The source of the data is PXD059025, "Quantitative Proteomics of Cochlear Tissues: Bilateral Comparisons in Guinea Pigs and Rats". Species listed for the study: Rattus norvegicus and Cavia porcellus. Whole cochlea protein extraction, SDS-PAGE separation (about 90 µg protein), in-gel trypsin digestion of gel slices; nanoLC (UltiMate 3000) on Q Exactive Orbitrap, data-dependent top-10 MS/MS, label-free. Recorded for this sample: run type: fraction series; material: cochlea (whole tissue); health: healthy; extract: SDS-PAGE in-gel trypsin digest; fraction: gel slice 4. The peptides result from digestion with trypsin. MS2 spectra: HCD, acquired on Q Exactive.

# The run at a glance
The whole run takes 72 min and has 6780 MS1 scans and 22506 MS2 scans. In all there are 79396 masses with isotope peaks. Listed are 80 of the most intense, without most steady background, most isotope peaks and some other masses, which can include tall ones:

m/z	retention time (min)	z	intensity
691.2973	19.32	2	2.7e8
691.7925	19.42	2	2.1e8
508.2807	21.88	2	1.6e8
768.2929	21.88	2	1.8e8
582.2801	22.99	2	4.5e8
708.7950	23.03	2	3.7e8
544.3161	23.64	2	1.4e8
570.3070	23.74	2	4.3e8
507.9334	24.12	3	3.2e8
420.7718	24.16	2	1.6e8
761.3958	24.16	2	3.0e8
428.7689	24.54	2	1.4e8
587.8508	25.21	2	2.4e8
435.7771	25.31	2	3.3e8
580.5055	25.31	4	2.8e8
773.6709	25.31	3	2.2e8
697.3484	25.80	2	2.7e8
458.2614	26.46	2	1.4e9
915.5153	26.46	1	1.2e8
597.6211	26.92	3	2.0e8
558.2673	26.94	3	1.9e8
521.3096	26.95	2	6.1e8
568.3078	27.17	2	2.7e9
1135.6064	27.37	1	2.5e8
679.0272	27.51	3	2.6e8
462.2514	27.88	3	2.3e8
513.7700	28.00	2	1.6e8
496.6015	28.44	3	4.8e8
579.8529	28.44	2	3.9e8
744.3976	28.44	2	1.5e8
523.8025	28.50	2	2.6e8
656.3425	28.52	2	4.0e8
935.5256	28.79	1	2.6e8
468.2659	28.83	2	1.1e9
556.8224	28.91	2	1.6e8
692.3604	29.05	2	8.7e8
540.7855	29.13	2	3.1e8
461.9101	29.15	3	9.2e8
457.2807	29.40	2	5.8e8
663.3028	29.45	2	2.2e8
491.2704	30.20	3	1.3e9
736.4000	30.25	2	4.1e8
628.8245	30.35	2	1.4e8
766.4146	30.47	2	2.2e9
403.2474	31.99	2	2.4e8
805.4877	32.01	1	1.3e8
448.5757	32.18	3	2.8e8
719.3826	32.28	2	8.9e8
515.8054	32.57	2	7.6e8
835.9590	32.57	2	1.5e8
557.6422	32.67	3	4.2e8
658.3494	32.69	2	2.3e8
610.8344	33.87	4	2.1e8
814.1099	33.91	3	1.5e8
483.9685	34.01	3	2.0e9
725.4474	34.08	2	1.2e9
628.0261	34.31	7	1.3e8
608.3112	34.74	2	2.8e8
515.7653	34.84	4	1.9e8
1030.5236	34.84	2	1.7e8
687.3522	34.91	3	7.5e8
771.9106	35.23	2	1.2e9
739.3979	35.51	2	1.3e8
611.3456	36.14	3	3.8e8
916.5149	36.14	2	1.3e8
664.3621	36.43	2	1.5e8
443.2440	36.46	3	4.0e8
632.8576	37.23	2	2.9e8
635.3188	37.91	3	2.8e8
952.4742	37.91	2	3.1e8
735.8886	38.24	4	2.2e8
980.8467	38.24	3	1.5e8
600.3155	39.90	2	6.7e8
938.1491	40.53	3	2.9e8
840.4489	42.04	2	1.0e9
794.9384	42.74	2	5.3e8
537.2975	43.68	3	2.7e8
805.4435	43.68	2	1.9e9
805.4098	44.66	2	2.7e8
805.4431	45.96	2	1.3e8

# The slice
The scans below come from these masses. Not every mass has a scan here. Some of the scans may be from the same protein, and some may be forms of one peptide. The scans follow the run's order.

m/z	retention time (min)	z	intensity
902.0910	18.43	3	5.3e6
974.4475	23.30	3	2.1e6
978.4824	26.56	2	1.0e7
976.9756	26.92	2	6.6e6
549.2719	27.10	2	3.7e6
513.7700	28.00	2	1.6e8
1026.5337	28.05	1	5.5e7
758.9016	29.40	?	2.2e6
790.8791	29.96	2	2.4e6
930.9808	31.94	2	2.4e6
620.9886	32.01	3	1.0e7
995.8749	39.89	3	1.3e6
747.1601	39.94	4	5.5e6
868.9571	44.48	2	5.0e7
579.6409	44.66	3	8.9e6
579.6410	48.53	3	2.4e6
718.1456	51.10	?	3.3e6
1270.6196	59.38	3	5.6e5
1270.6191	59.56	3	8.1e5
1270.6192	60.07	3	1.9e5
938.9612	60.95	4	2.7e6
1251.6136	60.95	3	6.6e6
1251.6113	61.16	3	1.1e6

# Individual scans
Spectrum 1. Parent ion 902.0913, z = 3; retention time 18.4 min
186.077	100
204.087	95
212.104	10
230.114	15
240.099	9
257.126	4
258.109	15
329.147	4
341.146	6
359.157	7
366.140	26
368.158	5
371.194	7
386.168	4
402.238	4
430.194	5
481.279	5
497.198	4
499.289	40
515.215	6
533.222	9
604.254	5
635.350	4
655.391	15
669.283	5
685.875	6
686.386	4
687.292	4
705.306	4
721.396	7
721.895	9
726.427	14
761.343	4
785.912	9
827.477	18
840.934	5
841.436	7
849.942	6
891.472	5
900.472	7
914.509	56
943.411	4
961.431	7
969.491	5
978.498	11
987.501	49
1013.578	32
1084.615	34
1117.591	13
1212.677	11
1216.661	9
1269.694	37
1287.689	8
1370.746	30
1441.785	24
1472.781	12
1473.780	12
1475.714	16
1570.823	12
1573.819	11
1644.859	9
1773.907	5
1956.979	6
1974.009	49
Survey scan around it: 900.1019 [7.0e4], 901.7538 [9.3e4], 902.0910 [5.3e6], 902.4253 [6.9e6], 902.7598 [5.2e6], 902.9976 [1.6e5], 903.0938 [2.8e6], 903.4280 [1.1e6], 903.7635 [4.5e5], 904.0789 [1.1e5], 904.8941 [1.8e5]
Interpretation: SSTQEATGQAVSTARPPTGK + O-linked sugar of composition HexNAc2Hex2 (+730.264 Da) (site open) (probable)
Fragment assignments: 186.077 (HexNAc-H2O), 204.087 (HexNAc), 212.104 (internal-TQ-H2O), 230.114 (internal-TQ), 257.126 (internal-GQA), 258.109 (b3-H2O), 329.147 (internal-QEA), 341.146 (internal-TQE-H2O), 359.157 (internal-TQE), 366.140 (HexHexNAc), 386.168 (b4-H2O), 402.238 (y4), 430.194 (internal-TQEA), 481.279 (y5-H2O), 499.289 (y5), 515.215 (b5-H2O), 533.222 (b5), 604.254 (b6), 635.350 (y13²⁺), 655.391 (y6), 685.875 (y14²⁺), 687.292 (b7-H2O), 705.306 (b7), 721.396 (y15²⁺), 721.895 (y15²⁺ isotope), 726.427 (y7), 785.912 (y16²⁺), 827.477 (y8), 840.934 (y17-H2O²⁺), 841.436 (y17-NH3²⁺), 849.942 (y17²⁺), 891.472 (y18-H2O²⁺), 900.472 (y18²⁺), 914.509 (y9), 943.411 (b10-H2O), 961.431 (b10), 987.501 (Y0²⁺), 1013.578 (y10), 1084.615 (y11), 1212.677 (y12), 1269.694 (y13), 1370.746 (y14), 1441.785 (y15), 1475.714 (b15), 1570.823 (y16), 1974.009 (Y0)

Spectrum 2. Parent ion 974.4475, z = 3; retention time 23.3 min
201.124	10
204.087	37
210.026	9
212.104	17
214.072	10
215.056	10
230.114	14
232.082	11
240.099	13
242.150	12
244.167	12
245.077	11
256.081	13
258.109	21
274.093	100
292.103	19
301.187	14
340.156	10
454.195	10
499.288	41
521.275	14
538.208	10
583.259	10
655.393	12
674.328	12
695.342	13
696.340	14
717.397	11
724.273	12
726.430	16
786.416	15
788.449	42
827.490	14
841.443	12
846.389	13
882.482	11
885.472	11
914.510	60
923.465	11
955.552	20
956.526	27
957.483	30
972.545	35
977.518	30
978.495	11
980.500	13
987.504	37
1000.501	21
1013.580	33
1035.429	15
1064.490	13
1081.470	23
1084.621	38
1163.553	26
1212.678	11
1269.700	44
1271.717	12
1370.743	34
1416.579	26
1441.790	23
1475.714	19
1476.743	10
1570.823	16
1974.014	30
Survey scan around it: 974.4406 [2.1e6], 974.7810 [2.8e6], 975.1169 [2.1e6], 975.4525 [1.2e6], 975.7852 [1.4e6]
Interpretation: SSTQEATGQAVSTARPPTGK, carrying O-linked sugar of composition HexNAc1Hex1NeuAc2 (+947.323 Da) at an undetermined site (probable)
Fragment assignments: 204.087 (HexNAc), 212.104 (internal-TQ-H2O), 230.114 (internal-TQ), 258.109 (b3-H2O), 274.093 (NeuAc-H2O), 292.103 (NeuAc), 499.288 (y5), 655.393 (y6), 726.430 (y7), 827.490 (y8), 841.443 (y17-NH3²⁺), 914.510 (y9), 987.504 (Y0²⁺), 1013.580 (y10), 1084.621 (y11), 1212.678 (y12), 1269.700 (y13), 1370.743 (y14), 1441.790 (y15), 1475.714 (b15), 1570.823 (y16), 1974.014 (Y0)

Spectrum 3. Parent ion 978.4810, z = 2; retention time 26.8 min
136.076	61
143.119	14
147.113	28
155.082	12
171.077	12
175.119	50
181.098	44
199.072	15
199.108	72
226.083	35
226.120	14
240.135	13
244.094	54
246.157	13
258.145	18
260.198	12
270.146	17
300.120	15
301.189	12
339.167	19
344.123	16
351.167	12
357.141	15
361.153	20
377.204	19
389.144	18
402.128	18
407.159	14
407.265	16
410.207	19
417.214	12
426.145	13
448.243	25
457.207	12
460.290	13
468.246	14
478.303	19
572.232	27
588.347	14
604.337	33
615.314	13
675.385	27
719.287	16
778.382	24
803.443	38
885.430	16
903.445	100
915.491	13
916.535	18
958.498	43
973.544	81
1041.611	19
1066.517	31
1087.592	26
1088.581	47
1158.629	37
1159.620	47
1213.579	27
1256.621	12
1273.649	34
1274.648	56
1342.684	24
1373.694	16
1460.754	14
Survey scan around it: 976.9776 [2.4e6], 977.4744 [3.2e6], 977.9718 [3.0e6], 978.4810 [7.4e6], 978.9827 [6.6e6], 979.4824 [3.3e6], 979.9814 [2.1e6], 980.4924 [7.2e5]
Interpretation: ENYSSVDAN(+0.98)GIQSQTLAR with an M+2 precursor (likely); else ENYSSVDANGIQSQTLAR with an M+3 precursor (unlikely)
The extra dalton could be deamidation or an isotope peak.
Fragment assignments, assuming the first: 136.076 (immonium Y), 175.119 (y1), 226.083 (b2-H2O), 244.094 (b2), 246.157 (y2), 389.144 (b3-H2O), 407.159 (b3), 460.290 (y4), 588.347 (y5), 675.385 (y6), 803.443 (y7), 916.535 (y8), 973.544 (y9), 1088.581 (y10), 1159.620 (y11), 1256.621 (y12-H2O), 1274.648 (y12), 1373.694 (y13), 1460.754 (y14)

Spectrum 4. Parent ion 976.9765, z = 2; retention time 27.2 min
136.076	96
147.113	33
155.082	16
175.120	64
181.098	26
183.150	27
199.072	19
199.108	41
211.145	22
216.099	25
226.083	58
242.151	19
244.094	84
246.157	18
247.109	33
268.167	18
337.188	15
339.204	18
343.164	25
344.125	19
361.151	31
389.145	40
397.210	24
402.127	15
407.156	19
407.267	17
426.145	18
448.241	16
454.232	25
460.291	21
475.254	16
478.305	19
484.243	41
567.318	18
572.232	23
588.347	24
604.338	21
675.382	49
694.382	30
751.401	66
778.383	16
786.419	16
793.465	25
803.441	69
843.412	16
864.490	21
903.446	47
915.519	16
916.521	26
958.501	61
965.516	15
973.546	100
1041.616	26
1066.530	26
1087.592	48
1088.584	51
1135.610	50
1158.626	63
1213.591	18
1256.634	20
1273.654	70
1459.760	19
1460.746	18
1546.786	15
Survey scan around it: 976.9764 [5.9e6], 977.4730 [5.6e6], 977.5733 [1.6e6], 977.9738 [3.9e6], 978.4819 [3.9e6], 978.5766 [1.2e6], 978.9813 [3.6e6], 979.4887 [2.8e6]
Interpretation: ENYSSVDANGIQSQTLAR (confident)
Fragment assignments: 136.076 (immonium Y), 175.120 (y1), 216.099 (a2), 226.083 (b2-H2O), 242.151 (internal-IQ), 244.094 (b2), 246.157 (y2), 389.145 (b3-H2O), 407.156 (b3), 460.291 (y4), 588.347 (y5), 675.382 (y6), 786.419 (y7-NH3), 803.441 (y7), 903.446 (y17-H2O²⁺), 916.521 (y8), 973.546 (y9), 1087.592 (y10), 1158.626 (y11), 1256.634 (y12-NH3), 1273.654 (y12), 1459.760 (y14), 1546.786 (y15)

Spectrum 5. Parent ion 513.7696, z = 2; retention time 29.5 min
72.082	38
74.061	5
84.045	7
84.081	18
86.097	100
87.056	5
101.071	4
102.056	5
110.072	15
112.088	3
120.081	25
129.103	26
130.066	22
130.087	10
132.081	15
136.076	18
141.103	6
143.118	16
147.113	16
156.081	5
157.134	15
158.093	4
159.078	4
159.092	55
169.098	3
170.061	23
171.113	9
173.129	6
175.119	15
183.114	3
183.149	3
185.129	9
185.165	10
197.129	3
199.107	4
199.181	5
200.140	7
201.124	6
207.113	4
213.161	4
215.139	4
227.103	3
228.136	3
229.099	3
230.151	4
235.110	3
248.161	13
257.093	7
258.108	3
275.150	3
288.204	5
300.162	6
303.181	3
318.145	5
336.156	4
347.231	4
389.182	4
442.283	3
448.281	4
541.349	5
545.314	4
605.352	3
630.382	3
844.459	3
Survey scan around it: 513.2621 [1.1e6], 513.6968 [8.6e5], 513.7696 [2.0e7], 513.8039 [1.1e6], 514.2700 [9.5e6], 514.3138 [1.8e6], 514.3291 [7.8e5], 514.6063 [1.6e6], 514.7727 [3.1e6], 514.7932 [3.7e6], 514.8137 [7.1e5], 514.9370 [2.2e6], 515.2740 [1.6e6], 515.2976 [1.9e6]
Interpretation: WSASFTVTK (confident)
Fragment assignments: 72.082 (immonium V), 74.061 (immonium T), 84.081 (immonium K-NH3), 120.081 (immonium F), 129.103 (y1-H2O), 130.087 (y1-NH3), 147.113 (y1), 159.092 (immonium W), 230.151 (y2-H2O), 248.161 (y2), 318.145 (internal-SFT-H2O), 336.156 (internal-SFT), 347.231 (y3), 448.281 (y4)

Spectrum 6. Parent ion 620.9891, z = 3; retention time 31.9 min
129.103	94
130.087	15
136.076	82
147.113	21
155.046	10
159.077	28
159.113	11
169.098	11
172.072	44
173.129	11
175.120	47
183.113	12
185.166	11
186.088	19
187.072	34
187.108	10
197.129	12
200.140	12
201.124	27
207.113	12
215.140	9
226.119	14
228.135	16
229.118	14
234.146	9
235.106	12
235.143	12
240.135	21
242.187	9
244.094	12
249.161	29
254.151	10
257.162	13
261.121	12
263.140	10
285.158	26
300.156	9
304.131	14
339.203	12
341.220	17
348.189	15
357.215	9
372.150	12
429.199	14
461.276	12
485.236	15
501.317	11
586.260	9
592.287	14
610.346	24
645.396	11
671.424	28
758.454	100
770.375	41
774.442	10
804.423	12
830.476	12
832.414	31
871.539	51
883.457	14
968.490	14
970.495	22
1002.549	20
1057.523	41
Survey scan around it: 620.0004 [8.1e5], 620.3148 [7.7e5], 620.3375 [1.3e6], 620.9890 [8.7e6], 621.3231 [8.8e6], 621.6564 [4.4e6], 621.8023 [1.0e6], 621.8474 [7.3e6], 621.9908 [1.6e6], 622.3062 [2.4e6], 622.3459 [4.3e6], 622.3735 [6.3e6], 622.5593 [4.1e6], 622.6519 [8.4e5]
Interpretation: GNIVYASVSSIC(+57.02)GAAVHR (probable)
Fragment assignments: 136.076 (immonium Y), 155.046 (b2-NH3), 172.072 (b2), 175.120 (y1), 257.162 (a3), 285.158 (b3), 610.346 (y6), 770.375 (y7), 804.423 (b8), 883.457 (y8), 970.495 (y9), 1057.523 (y10)

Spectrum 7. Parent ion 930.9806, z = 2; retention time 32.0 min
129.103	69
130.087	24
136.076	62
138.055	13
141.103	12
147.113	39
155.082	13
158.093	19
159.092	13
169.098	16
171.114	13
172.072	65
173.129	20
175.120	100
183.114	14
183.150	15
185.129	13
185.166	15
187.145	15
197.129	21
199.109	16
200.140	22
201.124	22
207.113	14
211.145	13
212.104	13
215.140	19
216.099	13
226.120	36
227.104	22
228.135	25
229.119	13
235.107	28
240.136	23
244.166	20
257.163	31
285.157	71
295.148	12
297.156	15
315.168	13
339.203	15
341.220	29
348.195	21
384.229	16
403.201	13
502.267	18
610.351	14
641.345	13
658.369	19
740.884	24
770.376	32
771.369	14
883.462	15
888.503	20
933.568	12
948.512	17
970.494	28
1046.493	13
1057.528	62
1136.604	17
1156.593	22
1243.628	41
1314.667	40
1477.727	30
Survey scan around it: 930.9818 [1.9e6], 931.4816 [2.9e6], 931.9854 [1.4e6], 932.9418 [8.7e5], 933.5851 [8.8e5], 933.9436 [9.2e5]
The same neutral mass as scan 6, at another charge and at about the same time. The peaks in common include that scan's b2, b3, y1, y6, y7, y8, y9 and y10.
Interpretation: GNIVYASVSSIC(+57.02)GAAVHR (confident)
Fragment assignments: 136.076 (immonium Y), 158.093 (y1-NH3), 171.114 (internal-AV), 172.072 (b2), 173.129 (internal-SI-CO), 175.120 (y1), 183.114 (internal-SI-H2O), 200.140 (internal-NI-CO), 201.124 (internal-SI), 207.113 (internal-YA-CO), 228.135 (internal-NI), 235.107 (internal-YA), 257.163 (a3), 285.157 (b3), 384.229 (b4), 610.351 (y6), 770.376 (y7), 883.462 (y8), 970.494 (y9), 1057.528 (y10), 1156.593 (y11), 1243.628 (y12), 1314.667 (y13), 1477.727 (y14)

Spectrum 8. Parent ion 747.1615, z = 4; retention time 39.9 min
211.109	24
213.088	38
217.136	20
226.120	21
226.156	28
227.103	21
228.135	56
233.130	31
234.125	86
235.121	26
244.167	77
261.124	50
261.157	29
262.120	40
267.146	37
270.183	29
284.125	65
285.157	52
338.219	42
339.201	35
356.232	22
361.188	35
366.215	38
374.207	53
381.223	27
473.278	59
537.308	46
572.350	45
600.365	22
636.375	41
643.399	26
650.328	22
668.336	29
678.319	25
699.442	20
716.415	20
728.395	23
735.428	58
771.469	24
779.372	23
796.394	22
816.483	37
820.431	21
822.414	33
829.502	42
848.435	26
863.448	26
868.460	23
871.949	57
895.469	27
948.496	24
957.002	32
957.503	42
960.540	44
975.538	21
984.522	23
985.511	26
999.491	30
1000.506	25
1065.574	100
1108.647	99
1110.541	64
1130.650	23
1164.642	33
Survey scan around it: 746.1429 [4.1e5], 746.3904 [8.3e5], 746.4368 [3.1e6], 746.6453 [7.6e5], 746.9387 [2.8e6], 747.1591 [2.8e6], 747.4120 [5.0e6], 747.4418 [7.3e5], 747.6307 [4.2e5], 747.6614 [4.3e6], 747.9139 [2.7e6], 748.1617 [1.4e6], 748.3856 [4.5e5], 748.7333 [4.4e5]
Interpretation: NFVGKVALMLGIGTEGPHVGLVQASEHPK (confident)
Fragment assignments: 226.156 (y2-H2O), 228.135 (internal-GIG), 234.125 (a2), 244.167 (y2), 262.120 (b2), 270.183 (internal-VGL), 284.125 (internal-EGP), 356.232 (internal-GKVA), 361.188 (b3), 381.223 (y3), 537.308 (b10²⁺), 650.328 (y6-H2O), 668.336 (y6), 716.415 (b7), 728.395 (y14²⁺), 779.372 (y7-NH3), 796.394 (y7), 829.502 (b8), 871.949 (y17²⁺), 895.469 (y8), 948.496 (y19-NH3²⁺), 957.002 (y19²⁺), 957.503 (y19²⁺ isotope), 960.540 (b9), 1065.574 (y10), 1130.650 (b11), 1164.642 (y11)

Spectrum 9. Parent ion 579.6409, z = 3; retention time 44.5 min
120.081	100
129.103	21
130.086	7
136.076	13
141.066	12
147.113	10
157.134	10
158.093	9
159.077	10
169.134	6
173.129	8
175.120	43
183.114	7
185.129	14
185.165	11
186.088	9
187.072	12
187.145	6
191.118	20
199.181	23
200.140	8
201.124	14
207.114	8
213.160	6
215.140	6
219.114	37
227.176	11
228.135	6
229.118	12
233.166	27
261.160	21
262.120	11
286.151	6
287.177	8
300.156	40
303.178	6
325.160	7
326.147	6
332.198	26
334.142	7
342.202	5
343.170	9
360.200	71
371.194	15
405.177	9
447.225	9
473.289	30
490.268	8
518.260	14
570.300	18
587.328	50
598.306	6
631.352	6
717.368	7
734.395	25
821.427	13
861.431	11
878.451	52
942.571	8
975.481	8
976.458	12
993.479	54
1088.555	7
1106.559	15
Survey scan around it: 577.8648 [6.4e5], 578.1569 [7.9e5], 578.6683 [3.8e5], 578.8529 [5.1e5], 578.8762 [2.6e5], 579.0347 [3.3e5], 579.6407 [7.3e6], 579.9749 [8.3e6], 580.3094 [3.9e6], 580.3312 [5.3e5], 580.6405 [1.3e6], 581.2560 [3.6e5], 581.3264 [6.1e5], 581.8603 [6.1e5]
Interpretation: ADIAFLIDGSFNIGQR (confident)
Fragment assignments: 120.081 (immonium F), 157.134 (internal-IA-CO), 158.093 (y1-NH3), 159.077 (a2), 175.120 (y1), 185.129 (internal-IA), 186.088 (internal-GQ), 187.072 (b2), 191.118 (internal-AF-CO), 199.181 (internal-LI-CO), 200.140 (internal-NI-CO), 201.124 (internal-DI-CO), 219.114 (internal-AF), 227.176 (internal-LI), 228.135 (internal-NI), 229.118 (internal-DI), 233.166 (internal-FL-CO), 261.160 (internal-FL), 262.120 (internal-FN), 286.151 (y2-NH3), 300.156 (b3), 303.178 (y2), 332.198 (internal-IAF), 342.202 (internal-LID), 343.170 (y3-NH3), 360.200 (y3), 371.194 (b4), 447.225 (internal-DIAF), 473.289 (y4), 490.268 (a5), 518.260 (b5), 570.300 (y5-NH3), 587.328 (y5), 631.352 (b6), 717.368 (y6-NH3), 734.395 (y6), 821.427 (y7), 861.431 (y8-NH3), 878.451 (y8), 976.458 (y9-NH3), 993.479 (y9), 1088.555 (y10-H2O), 1106.559 (y10)

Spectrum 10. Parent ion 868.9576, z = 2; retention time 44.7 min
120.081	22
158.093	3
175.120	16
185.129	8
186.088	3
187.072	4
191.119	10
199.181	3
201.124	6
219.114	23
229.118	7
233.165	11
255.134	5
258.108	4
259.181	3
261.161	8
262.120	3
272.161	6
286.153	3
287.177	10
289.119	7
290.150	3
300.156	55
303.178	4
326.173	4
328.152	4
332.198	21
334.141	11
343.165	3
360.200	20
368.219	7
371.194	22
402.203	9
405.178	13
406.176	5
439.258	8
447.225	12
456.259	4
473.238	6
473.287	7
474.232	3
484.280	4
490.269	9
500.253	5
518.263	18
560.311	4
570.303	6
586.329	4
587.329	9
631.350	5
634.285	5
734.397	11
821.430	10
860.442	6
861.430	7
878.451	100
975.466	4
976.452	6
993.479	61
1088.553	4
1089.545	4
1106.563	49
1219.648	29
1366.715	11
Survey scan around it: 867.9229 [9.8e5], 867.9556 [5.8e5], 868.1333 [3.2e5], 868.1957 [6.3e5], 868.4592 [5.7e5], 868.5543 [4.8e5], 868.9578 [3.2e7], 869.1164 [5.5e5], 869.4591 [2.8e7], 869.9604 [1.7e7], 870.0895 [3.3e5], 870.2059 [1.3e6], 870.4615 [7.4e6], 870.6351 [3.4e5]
Same neutral mass as scan 9, in a different charge state and at about the same time. The peaks in common include scan 9's y3, y4, y5, y6, y7, y8, y9 and y10.
Interpretation: ADIAFLIDGSFNIGQR (confident)
Fragment assignments: 120.081 (immonium F), 158.093 (y1-NH3), 175.120 (y1), 185.129 (internal-IA), 186.088 (internal-GQ), 187.072 (b2), 191.119 (internal-AF-CO), 201.124 (internal-DI-CO), 219.114 (internal-AF), 229.118 (internal-DI), 233.165 (internal-FL-CO), 261.161 (internal-FL), 262.120 (internal-FN), 272.161 (a3), 286.153 (y2-NH3), 300.156 (b3), 303.178 (y2), 332.198 (internal-IAF), 360.200 (y3), 371.194 (b4), 406.176 (internal-GSFN), 447.225 (internal-DIAF), 456.259 (y4-NH3), 473.287 (y4), 490.269 (a5), 500.253 (b5-H2O), 518.263 (b5), 570.303 (y5-NH3), 587.329 (y5), 631.350 (b6), 734.397 (y6), 821.430 (y7), 860.442 (precursor-NH3²⁺), 861.430 (y8-NH3), 878.451 (y8), 975.466 (y9-H2O), 976.452 (y9-NH3), 993.479 (y9), 1088.553 (y10-H2O), 1089.545 (y10-NH3), 1106.563 (y10), 1219.648 (y11), 1366.715 (y12)

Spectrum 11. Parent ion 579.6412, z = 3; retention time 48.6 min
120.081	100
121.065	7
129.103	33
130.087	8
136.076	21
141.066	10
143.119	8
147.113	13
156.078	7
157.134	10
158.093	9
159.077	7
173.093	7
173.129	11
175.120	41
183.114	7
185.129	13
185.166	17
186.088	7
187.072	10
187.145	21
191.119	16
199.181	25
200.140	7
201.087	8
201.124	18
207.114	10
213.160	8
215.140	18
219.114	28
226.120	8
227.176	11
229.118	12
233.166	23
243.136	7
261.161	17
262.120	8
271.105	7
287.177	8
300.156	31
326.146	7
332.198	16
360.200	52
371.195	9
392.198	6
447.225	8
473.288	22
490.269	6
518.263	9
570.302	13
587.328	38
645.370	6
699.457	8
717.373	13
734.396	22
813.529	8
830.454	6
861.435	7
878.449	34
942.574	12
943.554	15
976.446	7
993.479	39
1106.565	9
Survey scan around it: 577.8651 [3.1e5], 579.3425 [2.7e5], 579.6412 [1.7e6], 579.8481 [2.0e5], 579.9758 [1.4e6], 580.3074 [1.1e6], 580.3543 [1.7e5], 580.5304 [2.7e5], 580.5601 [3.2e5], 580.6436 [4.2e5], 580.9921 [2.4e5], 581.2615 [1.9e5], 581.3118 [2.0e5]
Same precursor as scan 9, but 4 min later. Shared peaks include that scan's y1, y3, y4, y5, y6, y8, y9 and y10.
Interpretation: ADIAFLIDGSFNIGQR (confident)
Fragment assignments: 120.081 (immonium F), 157.134 (internal-IA-CO), 158.093 (y1-NH3), 159.077 (a2), 175.120 (y1), 185.129 (internal-IA), 186.088 (internal-GQ), 187.072 (b2), 191.119 (internal-AF-CO), 199.181 (internal-LI-CO), 201.124 (internal-DI-CO), 219.114 (internal-AF), 227.176 (internal-LI), 229.118 (internal-DI), 233.166 (internal-FL-CO), 261.161 (internal-FL), 262.120 (internal-FN), 300.156 (b3), 332.198 (internal-IAF), 360.200 (y3), 371.195 (b4), 447.225 (internal-DIAF), 473.288 (y4), 490.269 (a5), 518.263 (b5), 570.302 (y5-NH3), 587.328 (y5), 717.373 (y6-NH3), 734.396 (y6), 878.449 (y8), 976.446 (y9-NH3), 993.479 (y9), 1106.565 (y10)

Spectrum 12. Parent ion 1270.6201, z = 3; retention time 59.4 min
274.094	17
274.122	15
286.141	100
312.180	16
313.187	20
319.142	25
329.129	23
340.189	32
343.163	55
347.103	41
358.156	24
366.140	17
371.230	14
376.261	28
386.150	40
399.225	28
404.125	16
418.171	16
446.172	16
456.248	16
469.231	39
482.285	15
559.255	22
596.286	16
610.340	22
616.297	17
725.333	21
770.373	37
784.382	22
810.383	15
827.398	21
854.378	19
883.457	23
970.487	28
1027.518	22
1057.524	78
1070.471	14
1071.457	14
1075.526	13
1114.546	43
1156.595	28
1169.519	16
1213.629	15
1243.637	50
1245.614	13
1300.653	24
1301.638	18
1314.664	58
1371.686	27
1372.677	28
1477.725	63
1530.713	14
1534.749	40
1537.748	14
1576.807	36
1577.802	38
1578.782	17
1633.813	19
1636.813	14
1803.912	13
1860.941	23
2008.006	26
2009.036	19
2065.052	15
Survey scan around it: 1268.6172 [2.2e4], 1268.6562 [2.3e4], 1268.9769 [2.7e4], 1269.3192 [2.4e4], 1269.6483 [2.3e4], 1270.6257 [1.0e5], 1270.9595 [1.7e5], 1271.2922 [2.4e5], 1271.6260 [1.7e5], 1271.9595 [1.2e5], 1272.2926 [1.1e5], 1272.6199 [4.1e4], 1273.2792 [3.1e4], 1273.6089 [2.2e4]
Interpretation: ADVLC(+57.02)PAGC(+57.02)PLE(+57.02)EFSVFGNIVYASVSSIC(+57.02)GAAVHR (unlikely); else ADVLC(+57.02)PAGC(+57.02)PLEE(+57.02)FSVFGNIVYASVSSIC(+57.02)GAAVHR (unlikely)
Localization is not certain.
Fragment assignments, assuming the first: 286.141 (b3), 312.180 (y2), 319.142 (internal-FGN), 329.129 (internal-C(+57.02)PA), 371.230 (a4), 386.150 (internal-C(+57.02)PAG), 399.225 (b4), 482.285 (y4), 559.255 (b5), 596.286 (internal-PAGC(+57.02)PL), 610.340 (y6), 770.373 (y7), 883.457 (y8), 970.487 (y9), 1057.524 (y10), 1156.595 (y11), 1243.637 (y12), 1314.664 (y13), 1477.725 (y14), 1576.807 (y15), 1577.802 (y15 isotope), 1803.912 (y17), 1860.941 (y18), 2008.006 (y19)

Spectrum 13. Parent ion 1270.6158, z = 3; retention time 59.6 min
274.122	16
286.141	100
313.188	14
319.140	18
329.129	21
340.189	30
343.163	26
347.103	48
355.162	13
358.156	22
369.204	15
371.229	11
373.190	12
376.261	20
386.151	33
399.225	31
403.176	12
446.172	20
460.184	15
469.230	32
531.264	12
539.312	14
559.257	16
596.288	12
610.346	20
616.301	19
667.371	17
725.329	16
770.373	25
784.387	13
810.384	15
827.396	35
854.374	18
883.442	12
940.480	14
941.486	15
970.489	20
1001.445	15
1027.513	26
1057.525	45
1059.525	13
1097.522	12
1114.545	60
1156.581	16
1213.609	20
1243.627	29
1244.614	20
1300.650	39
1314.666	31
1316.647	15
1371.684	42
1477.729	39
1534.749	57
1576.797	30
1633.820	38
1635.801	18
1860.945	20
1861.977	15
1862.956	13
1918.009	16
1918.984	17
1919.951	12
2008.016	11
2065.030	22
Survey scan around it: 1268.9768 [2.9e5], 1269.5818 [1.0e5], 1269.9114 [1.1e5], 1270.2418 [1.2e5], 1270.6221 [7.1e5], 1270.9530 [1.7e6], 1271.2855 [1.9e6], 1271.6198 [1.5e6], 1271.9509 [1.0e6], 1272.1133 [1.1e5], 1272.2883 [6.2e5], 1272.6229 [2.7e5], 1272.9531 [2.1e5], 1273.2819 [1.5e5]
Interpretation: ADVLC(+57.02)PAGC(+57.02)PLEEFSVFGNIVYASVSSIC(+57.02)GAAVH(+57.02)R (likely)
Fragment assignments: 274.122 (internal-LC(+57.02)), 286.141 (b3), 319.140 (internal-FGN), 329.129 (internal-C(+57.02)PA), 340.189 (internal-PLE), 369.204 (y2), 371.229 (a4), 373.190 (internal-VLC(+57.02)), 386.151 (internal-C(+57.02)PAG), 399.225 (b4), 469.230 (internal-PLEE), 531.264 (a5), 539.312 (y4), 559.257 (b5), 596.288 (internal-PAGC(+57.02)PL), 610.346 (y5), 616.301 (internal-PLEEF), 667.371 (y6), 827.396 (y7), 940.480 (y8), 941.486 (y8 isotope), 1027.513 (y9), 1097.522 (y10-NH3), 1114.545 (y10), 1213.609 (y11), 1300.650 (y12), 1371.684 (y13), 1534.749 (y14), 1633.820 (y15), 1860.945 (y17), 2065.030 (y19)

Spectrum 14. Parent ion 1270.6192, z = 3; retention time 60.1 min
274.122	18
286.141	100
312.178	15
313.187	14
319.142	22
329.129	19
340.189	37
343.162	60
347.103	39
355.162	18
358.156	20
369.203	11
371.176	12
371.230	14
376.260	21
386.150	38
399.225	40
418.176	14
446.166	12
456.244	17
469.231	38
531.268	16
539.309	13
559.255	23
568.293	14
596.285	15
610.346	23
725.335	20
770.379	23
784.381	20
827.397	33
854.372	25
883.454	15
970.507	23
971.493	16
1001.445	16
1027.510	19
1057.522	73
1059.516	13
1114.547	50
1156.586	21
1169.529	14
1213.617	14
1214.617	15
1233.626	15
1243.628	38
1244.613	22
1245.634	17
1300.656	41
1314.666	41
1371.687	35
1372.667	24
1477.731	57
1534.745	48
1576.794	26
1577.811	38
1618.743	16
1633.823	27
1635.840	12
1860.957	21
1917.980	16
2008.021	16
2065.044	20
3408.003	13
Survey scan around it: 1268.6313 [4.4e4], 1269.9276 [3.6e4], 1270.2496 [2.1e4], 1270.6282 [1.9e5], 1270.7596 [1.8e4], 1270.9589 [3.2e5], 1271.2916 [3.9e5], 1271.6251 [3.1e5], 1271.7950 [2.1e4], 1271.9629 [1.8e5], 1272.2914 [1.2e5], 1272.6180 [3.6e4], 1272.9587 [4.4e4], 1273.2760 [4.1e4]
Interpretation: ADVLC(+57.02)PAGC(+57.02)PLEEFSVFGNIVYASVSSIC(+57.02)GAAVH(+57.02)R (possible)
Fragment assignments: 286.141 (b3), 319.142 (internal-FGN), 329.129 (internal-C(+57.02)PA), 340.189 (internal-PLE), 369.203 (y2), 371.176 (internal-LC(+57.02)P), 371.230 (a4), 386.150 (internal-C(+57.02)PAG), 399.225 (b4), 418.176 (internal-SIC(+57.02)G), 469.231 (internal-PLEE), 539.309 (y4), 559.255 (b5), 610.346 (y5), 784.381 (b8), 827.397 (y7), 1027.510 (y9), 1114.547 (y10), 1213.617 (y11), 1214.617 (y11 isotope), 1300.656 (y12), 1371.687 (y13), 1534.745 (y14), 1633.823 (y15), 1860.957 (y17), 1917.980 (y18), 2065.044 (y19)

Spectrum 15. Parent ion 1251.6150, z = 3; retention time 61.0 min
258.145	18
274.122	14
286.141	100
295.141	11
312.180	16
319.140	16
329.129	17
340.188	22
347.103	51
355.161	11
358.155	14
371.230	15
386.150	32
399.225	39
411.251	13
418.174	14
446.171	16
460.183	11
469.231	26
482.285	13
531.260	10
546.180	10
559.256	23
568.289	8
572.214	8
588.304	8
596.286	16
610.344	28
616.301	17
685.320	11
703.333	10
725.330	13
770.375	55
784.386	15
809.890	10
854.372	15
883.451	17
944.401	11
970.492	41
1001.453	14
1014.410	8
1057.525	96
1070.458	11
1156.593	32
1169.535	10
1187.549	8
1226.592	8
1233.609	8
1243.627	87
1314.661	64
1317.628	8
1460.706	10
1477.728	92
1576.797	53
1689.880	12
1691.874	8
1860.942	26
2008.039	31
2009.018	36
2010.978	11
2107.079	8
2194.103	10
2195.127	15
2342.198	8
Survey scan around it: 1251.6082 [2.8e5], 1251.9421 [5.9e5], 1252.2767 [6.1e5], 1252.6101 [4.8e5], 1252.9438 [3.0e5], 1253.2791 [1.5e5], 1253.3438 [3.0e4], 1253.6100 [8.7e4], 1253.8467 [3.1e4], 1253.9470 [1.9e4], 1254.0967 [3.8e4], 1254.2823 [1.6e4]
Against scan 7, the neutral mass is about 1891.88 Da heavier. Recurring here: that scan's y7, y8, y9, y10, y11, y12, y13 and y14.
Interpretation: ADVLC(+57.02)PAGC(+57.02)PLEEFSVFGNIVYASVSSIC(+57.02)GAAVHR (confident)
Fragment assignments: 258.145 (a3), 274.122 (internal-LC(+57.02)), 286.141 (b3), 312.180 (y2), 319.140 (internal-FGN), 329.129 (internal-C(+57.02)PA), 340.188 (internal-PLE), 371.230 (a4), 386.150 (internal-C(+57.02)PAG), 399.225 (b4), 411.251 (y3), 418.174 (internal-SIC(+57.02)G), 469.231 (internal-PLEE), 482.285 (y4), 531.260 (a5), 559.256 (b5), 596.286 (internal-PAGC(+57.02)PL), 610.344 (y6), 616.301 (internal-PLEEF), 703.333 (internal-PLEEFS), 770.375 (y7), 883.451 (y8), 944.401 (b9), 970.492 (y9), 1057.525 (y10), 1156.593 (y11), 1226.592 (y12-NH3), 1243.627 (y12), 1314.661 (y13), 1460.706 (y14-NH3), 1477.728 (y14), 1576.797 (y15), 1689.880 (y16), 1860.942 (y18), 2107.079 (y20), 2194.103 (y21)

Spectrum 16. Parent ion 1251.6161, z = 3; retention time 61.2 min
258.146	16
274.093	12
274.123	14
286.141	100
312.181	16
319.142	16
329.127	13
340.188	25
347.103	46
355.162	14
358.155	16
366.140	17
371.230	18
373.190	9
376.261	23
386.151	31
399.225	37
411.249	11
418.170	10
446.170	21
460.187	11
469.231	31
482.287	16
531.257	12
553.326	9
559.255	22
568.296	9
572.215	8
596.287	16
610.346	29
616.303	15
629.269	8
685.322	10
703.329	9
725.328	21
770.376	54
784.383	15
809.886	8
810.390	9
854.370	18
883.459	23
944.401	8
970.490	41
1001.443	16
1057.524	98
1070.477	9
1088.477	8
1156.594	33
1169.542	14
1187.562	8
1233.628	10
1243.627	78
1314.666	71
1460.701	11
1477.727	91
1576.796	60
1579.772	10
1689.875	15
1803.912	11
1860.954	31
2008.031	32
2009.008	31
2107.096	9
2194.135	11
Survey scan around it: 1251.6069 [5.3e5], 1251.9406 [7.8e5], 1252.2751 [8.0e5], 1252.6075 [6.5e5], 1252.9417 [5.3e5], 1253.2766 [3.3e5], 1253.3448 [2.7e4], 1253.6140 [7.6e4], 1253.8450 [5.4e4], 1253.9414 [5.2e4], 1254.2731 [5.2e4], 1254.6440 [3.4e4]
Same precursor as scan 15 and at about the same time. The peaks in common include that scan's y12, y13, y14, y15, y16, y18, y20 and y21.
Interpretation: ADVLC(+57.02)PAGC(+57.02)PLEEFSVFGNIVYASVSSIC(+57.02)GAAVHR (confident)
Fragment assignments: 258.146 (a3), 274.123 (internal-LC(+57.02)), 286.141 (b3), 312.181 (y2), 319.142 (internal-FGN), 329.127 (internal-C(+57.02)PA), 340.188 (internal-PLE), 371.230 (a4), 373.190 (internal-VLC(+57.02)), 386.151 (internal-C(+57.02)PAG), 399.225 (b4), 411.249 (y3), 469.231 (internal-PLEE), 482.287 (y4), 553.326 (y5), 559.255 (b5), 596.287 (internal-PAGC(+57.02)PL), 610.346 (y6), 616.303 (internal-PLEEF), 703.329 (internal-PLEEFS), 770.376 (y7), 883.459 (y8), 944.401 (b9), 970.490 (y9), 1057.524 (y10), 1156.594 (y11), 1243.627 (y12), 1314.666 (y13), 1460.701 (y14-NH3), 1477.727 (y14), 1576.796 (y15), 1689.875 (y16), 1803.912 (y17), 1860.954 (y18), 2008.031 (y19), 2107.096 (y20), 2194.135 (y21)

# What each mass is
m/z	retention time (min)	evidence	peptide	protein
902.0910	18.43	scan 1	SSTQEATGQAVSTARPPTGK with O-linked sugar of composition HexNAc2Hex2 (+730.264 Da) (unlocalised)	COCH
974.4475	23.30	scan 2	SSTQEATGQAVSTARPPTGK with O-linked sugar of composition HexNAc1Hex1NeuAc2 (+947.323 Da); the site is not settled	COCH
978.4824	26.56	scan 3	ENYSSVDAN(+0.98)GIQSQTLAR with an M+2 precursor (uncertain)	COCH
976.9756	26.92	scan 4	ENYSSVDANGIQSQTLAR	COCH
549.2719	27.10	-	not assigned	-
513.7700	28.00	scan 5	WSASFTVTK	COCH
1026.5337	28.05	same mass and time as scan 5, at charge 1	WSASFTVTK	COCH
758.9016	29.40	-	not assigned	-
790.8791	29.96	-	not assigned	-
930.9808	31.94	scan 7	GNIVYASVSSIC(+57.02)GAAVHR	COCH
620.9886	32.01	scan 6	GNIVYASVSSIC(+57.02)GAAVHR	COCH
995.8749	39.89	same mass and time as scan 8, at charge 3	NFVGKVALMLGIGTEGPHVGLVQASEHPK	COCH
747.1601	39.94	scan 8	NFVGKVALMLGIGTEGPHVGLVQASEHPK	COCH
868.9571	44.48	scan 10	ADIAFLIDGSFNIGQR	COCH
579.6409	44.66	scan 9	ADIAFLIDGSFNIGQR	COCH
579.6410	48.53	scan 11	ADIAFLIDGSFNIGQR	COCH
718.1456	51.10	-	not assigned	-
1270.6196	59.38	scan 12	ADVLC(+57.02)PAGC(+57.02)PLE(+57.02)EFSVFGNIVYASVSSIC(+57.02)GAAVHR (only a guess)	COCH, if the peptide is right
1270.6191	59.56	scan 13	ADVLC(+57.02)PAGC(+57.02)PLEEFSVFGNIVYASVSSIC(+57.02)GAAVH(+57.02)R (uncertain)	COCH, if the peptide is right
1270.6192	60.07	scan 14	ADVLC(+57.02)PAGC(+57.02)PLEEFSVFGNIVYASVSSIC(+57.02)GAAVH(+57.02)R (uncertain)	COCH, if the peptide is right
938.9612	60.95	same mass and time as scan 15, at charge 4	ADVLC(+57.02)PAGC(+57.02)PLEEFSVFGNIVYASVSSIC(+57.02)GAAVHR	COCH
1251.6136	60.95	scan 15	ADVLC(+57.02)PAGC(+57.02)PLEEFSVFGNIVYASVSSIC(+57.02)GAAVHR	COCH
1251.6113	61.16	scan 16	ADVLC(+57.02)PAGC(+57.02)PLEEFSVFGNIVYASVSSIC(+57.02)GAAVHR	COCH

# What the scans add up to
- Scans 1, 2, 3, 4, 5, 6, 7, 8, 9, 10, 11, 15 and 16: 7 peptides of Cochlin (COCH, P84552). These scans cover residues 46-80, 99-125, 128-147, 164-179 and 186-214 of its 550 residues. Scans 12, 13 and 14 may belong here too.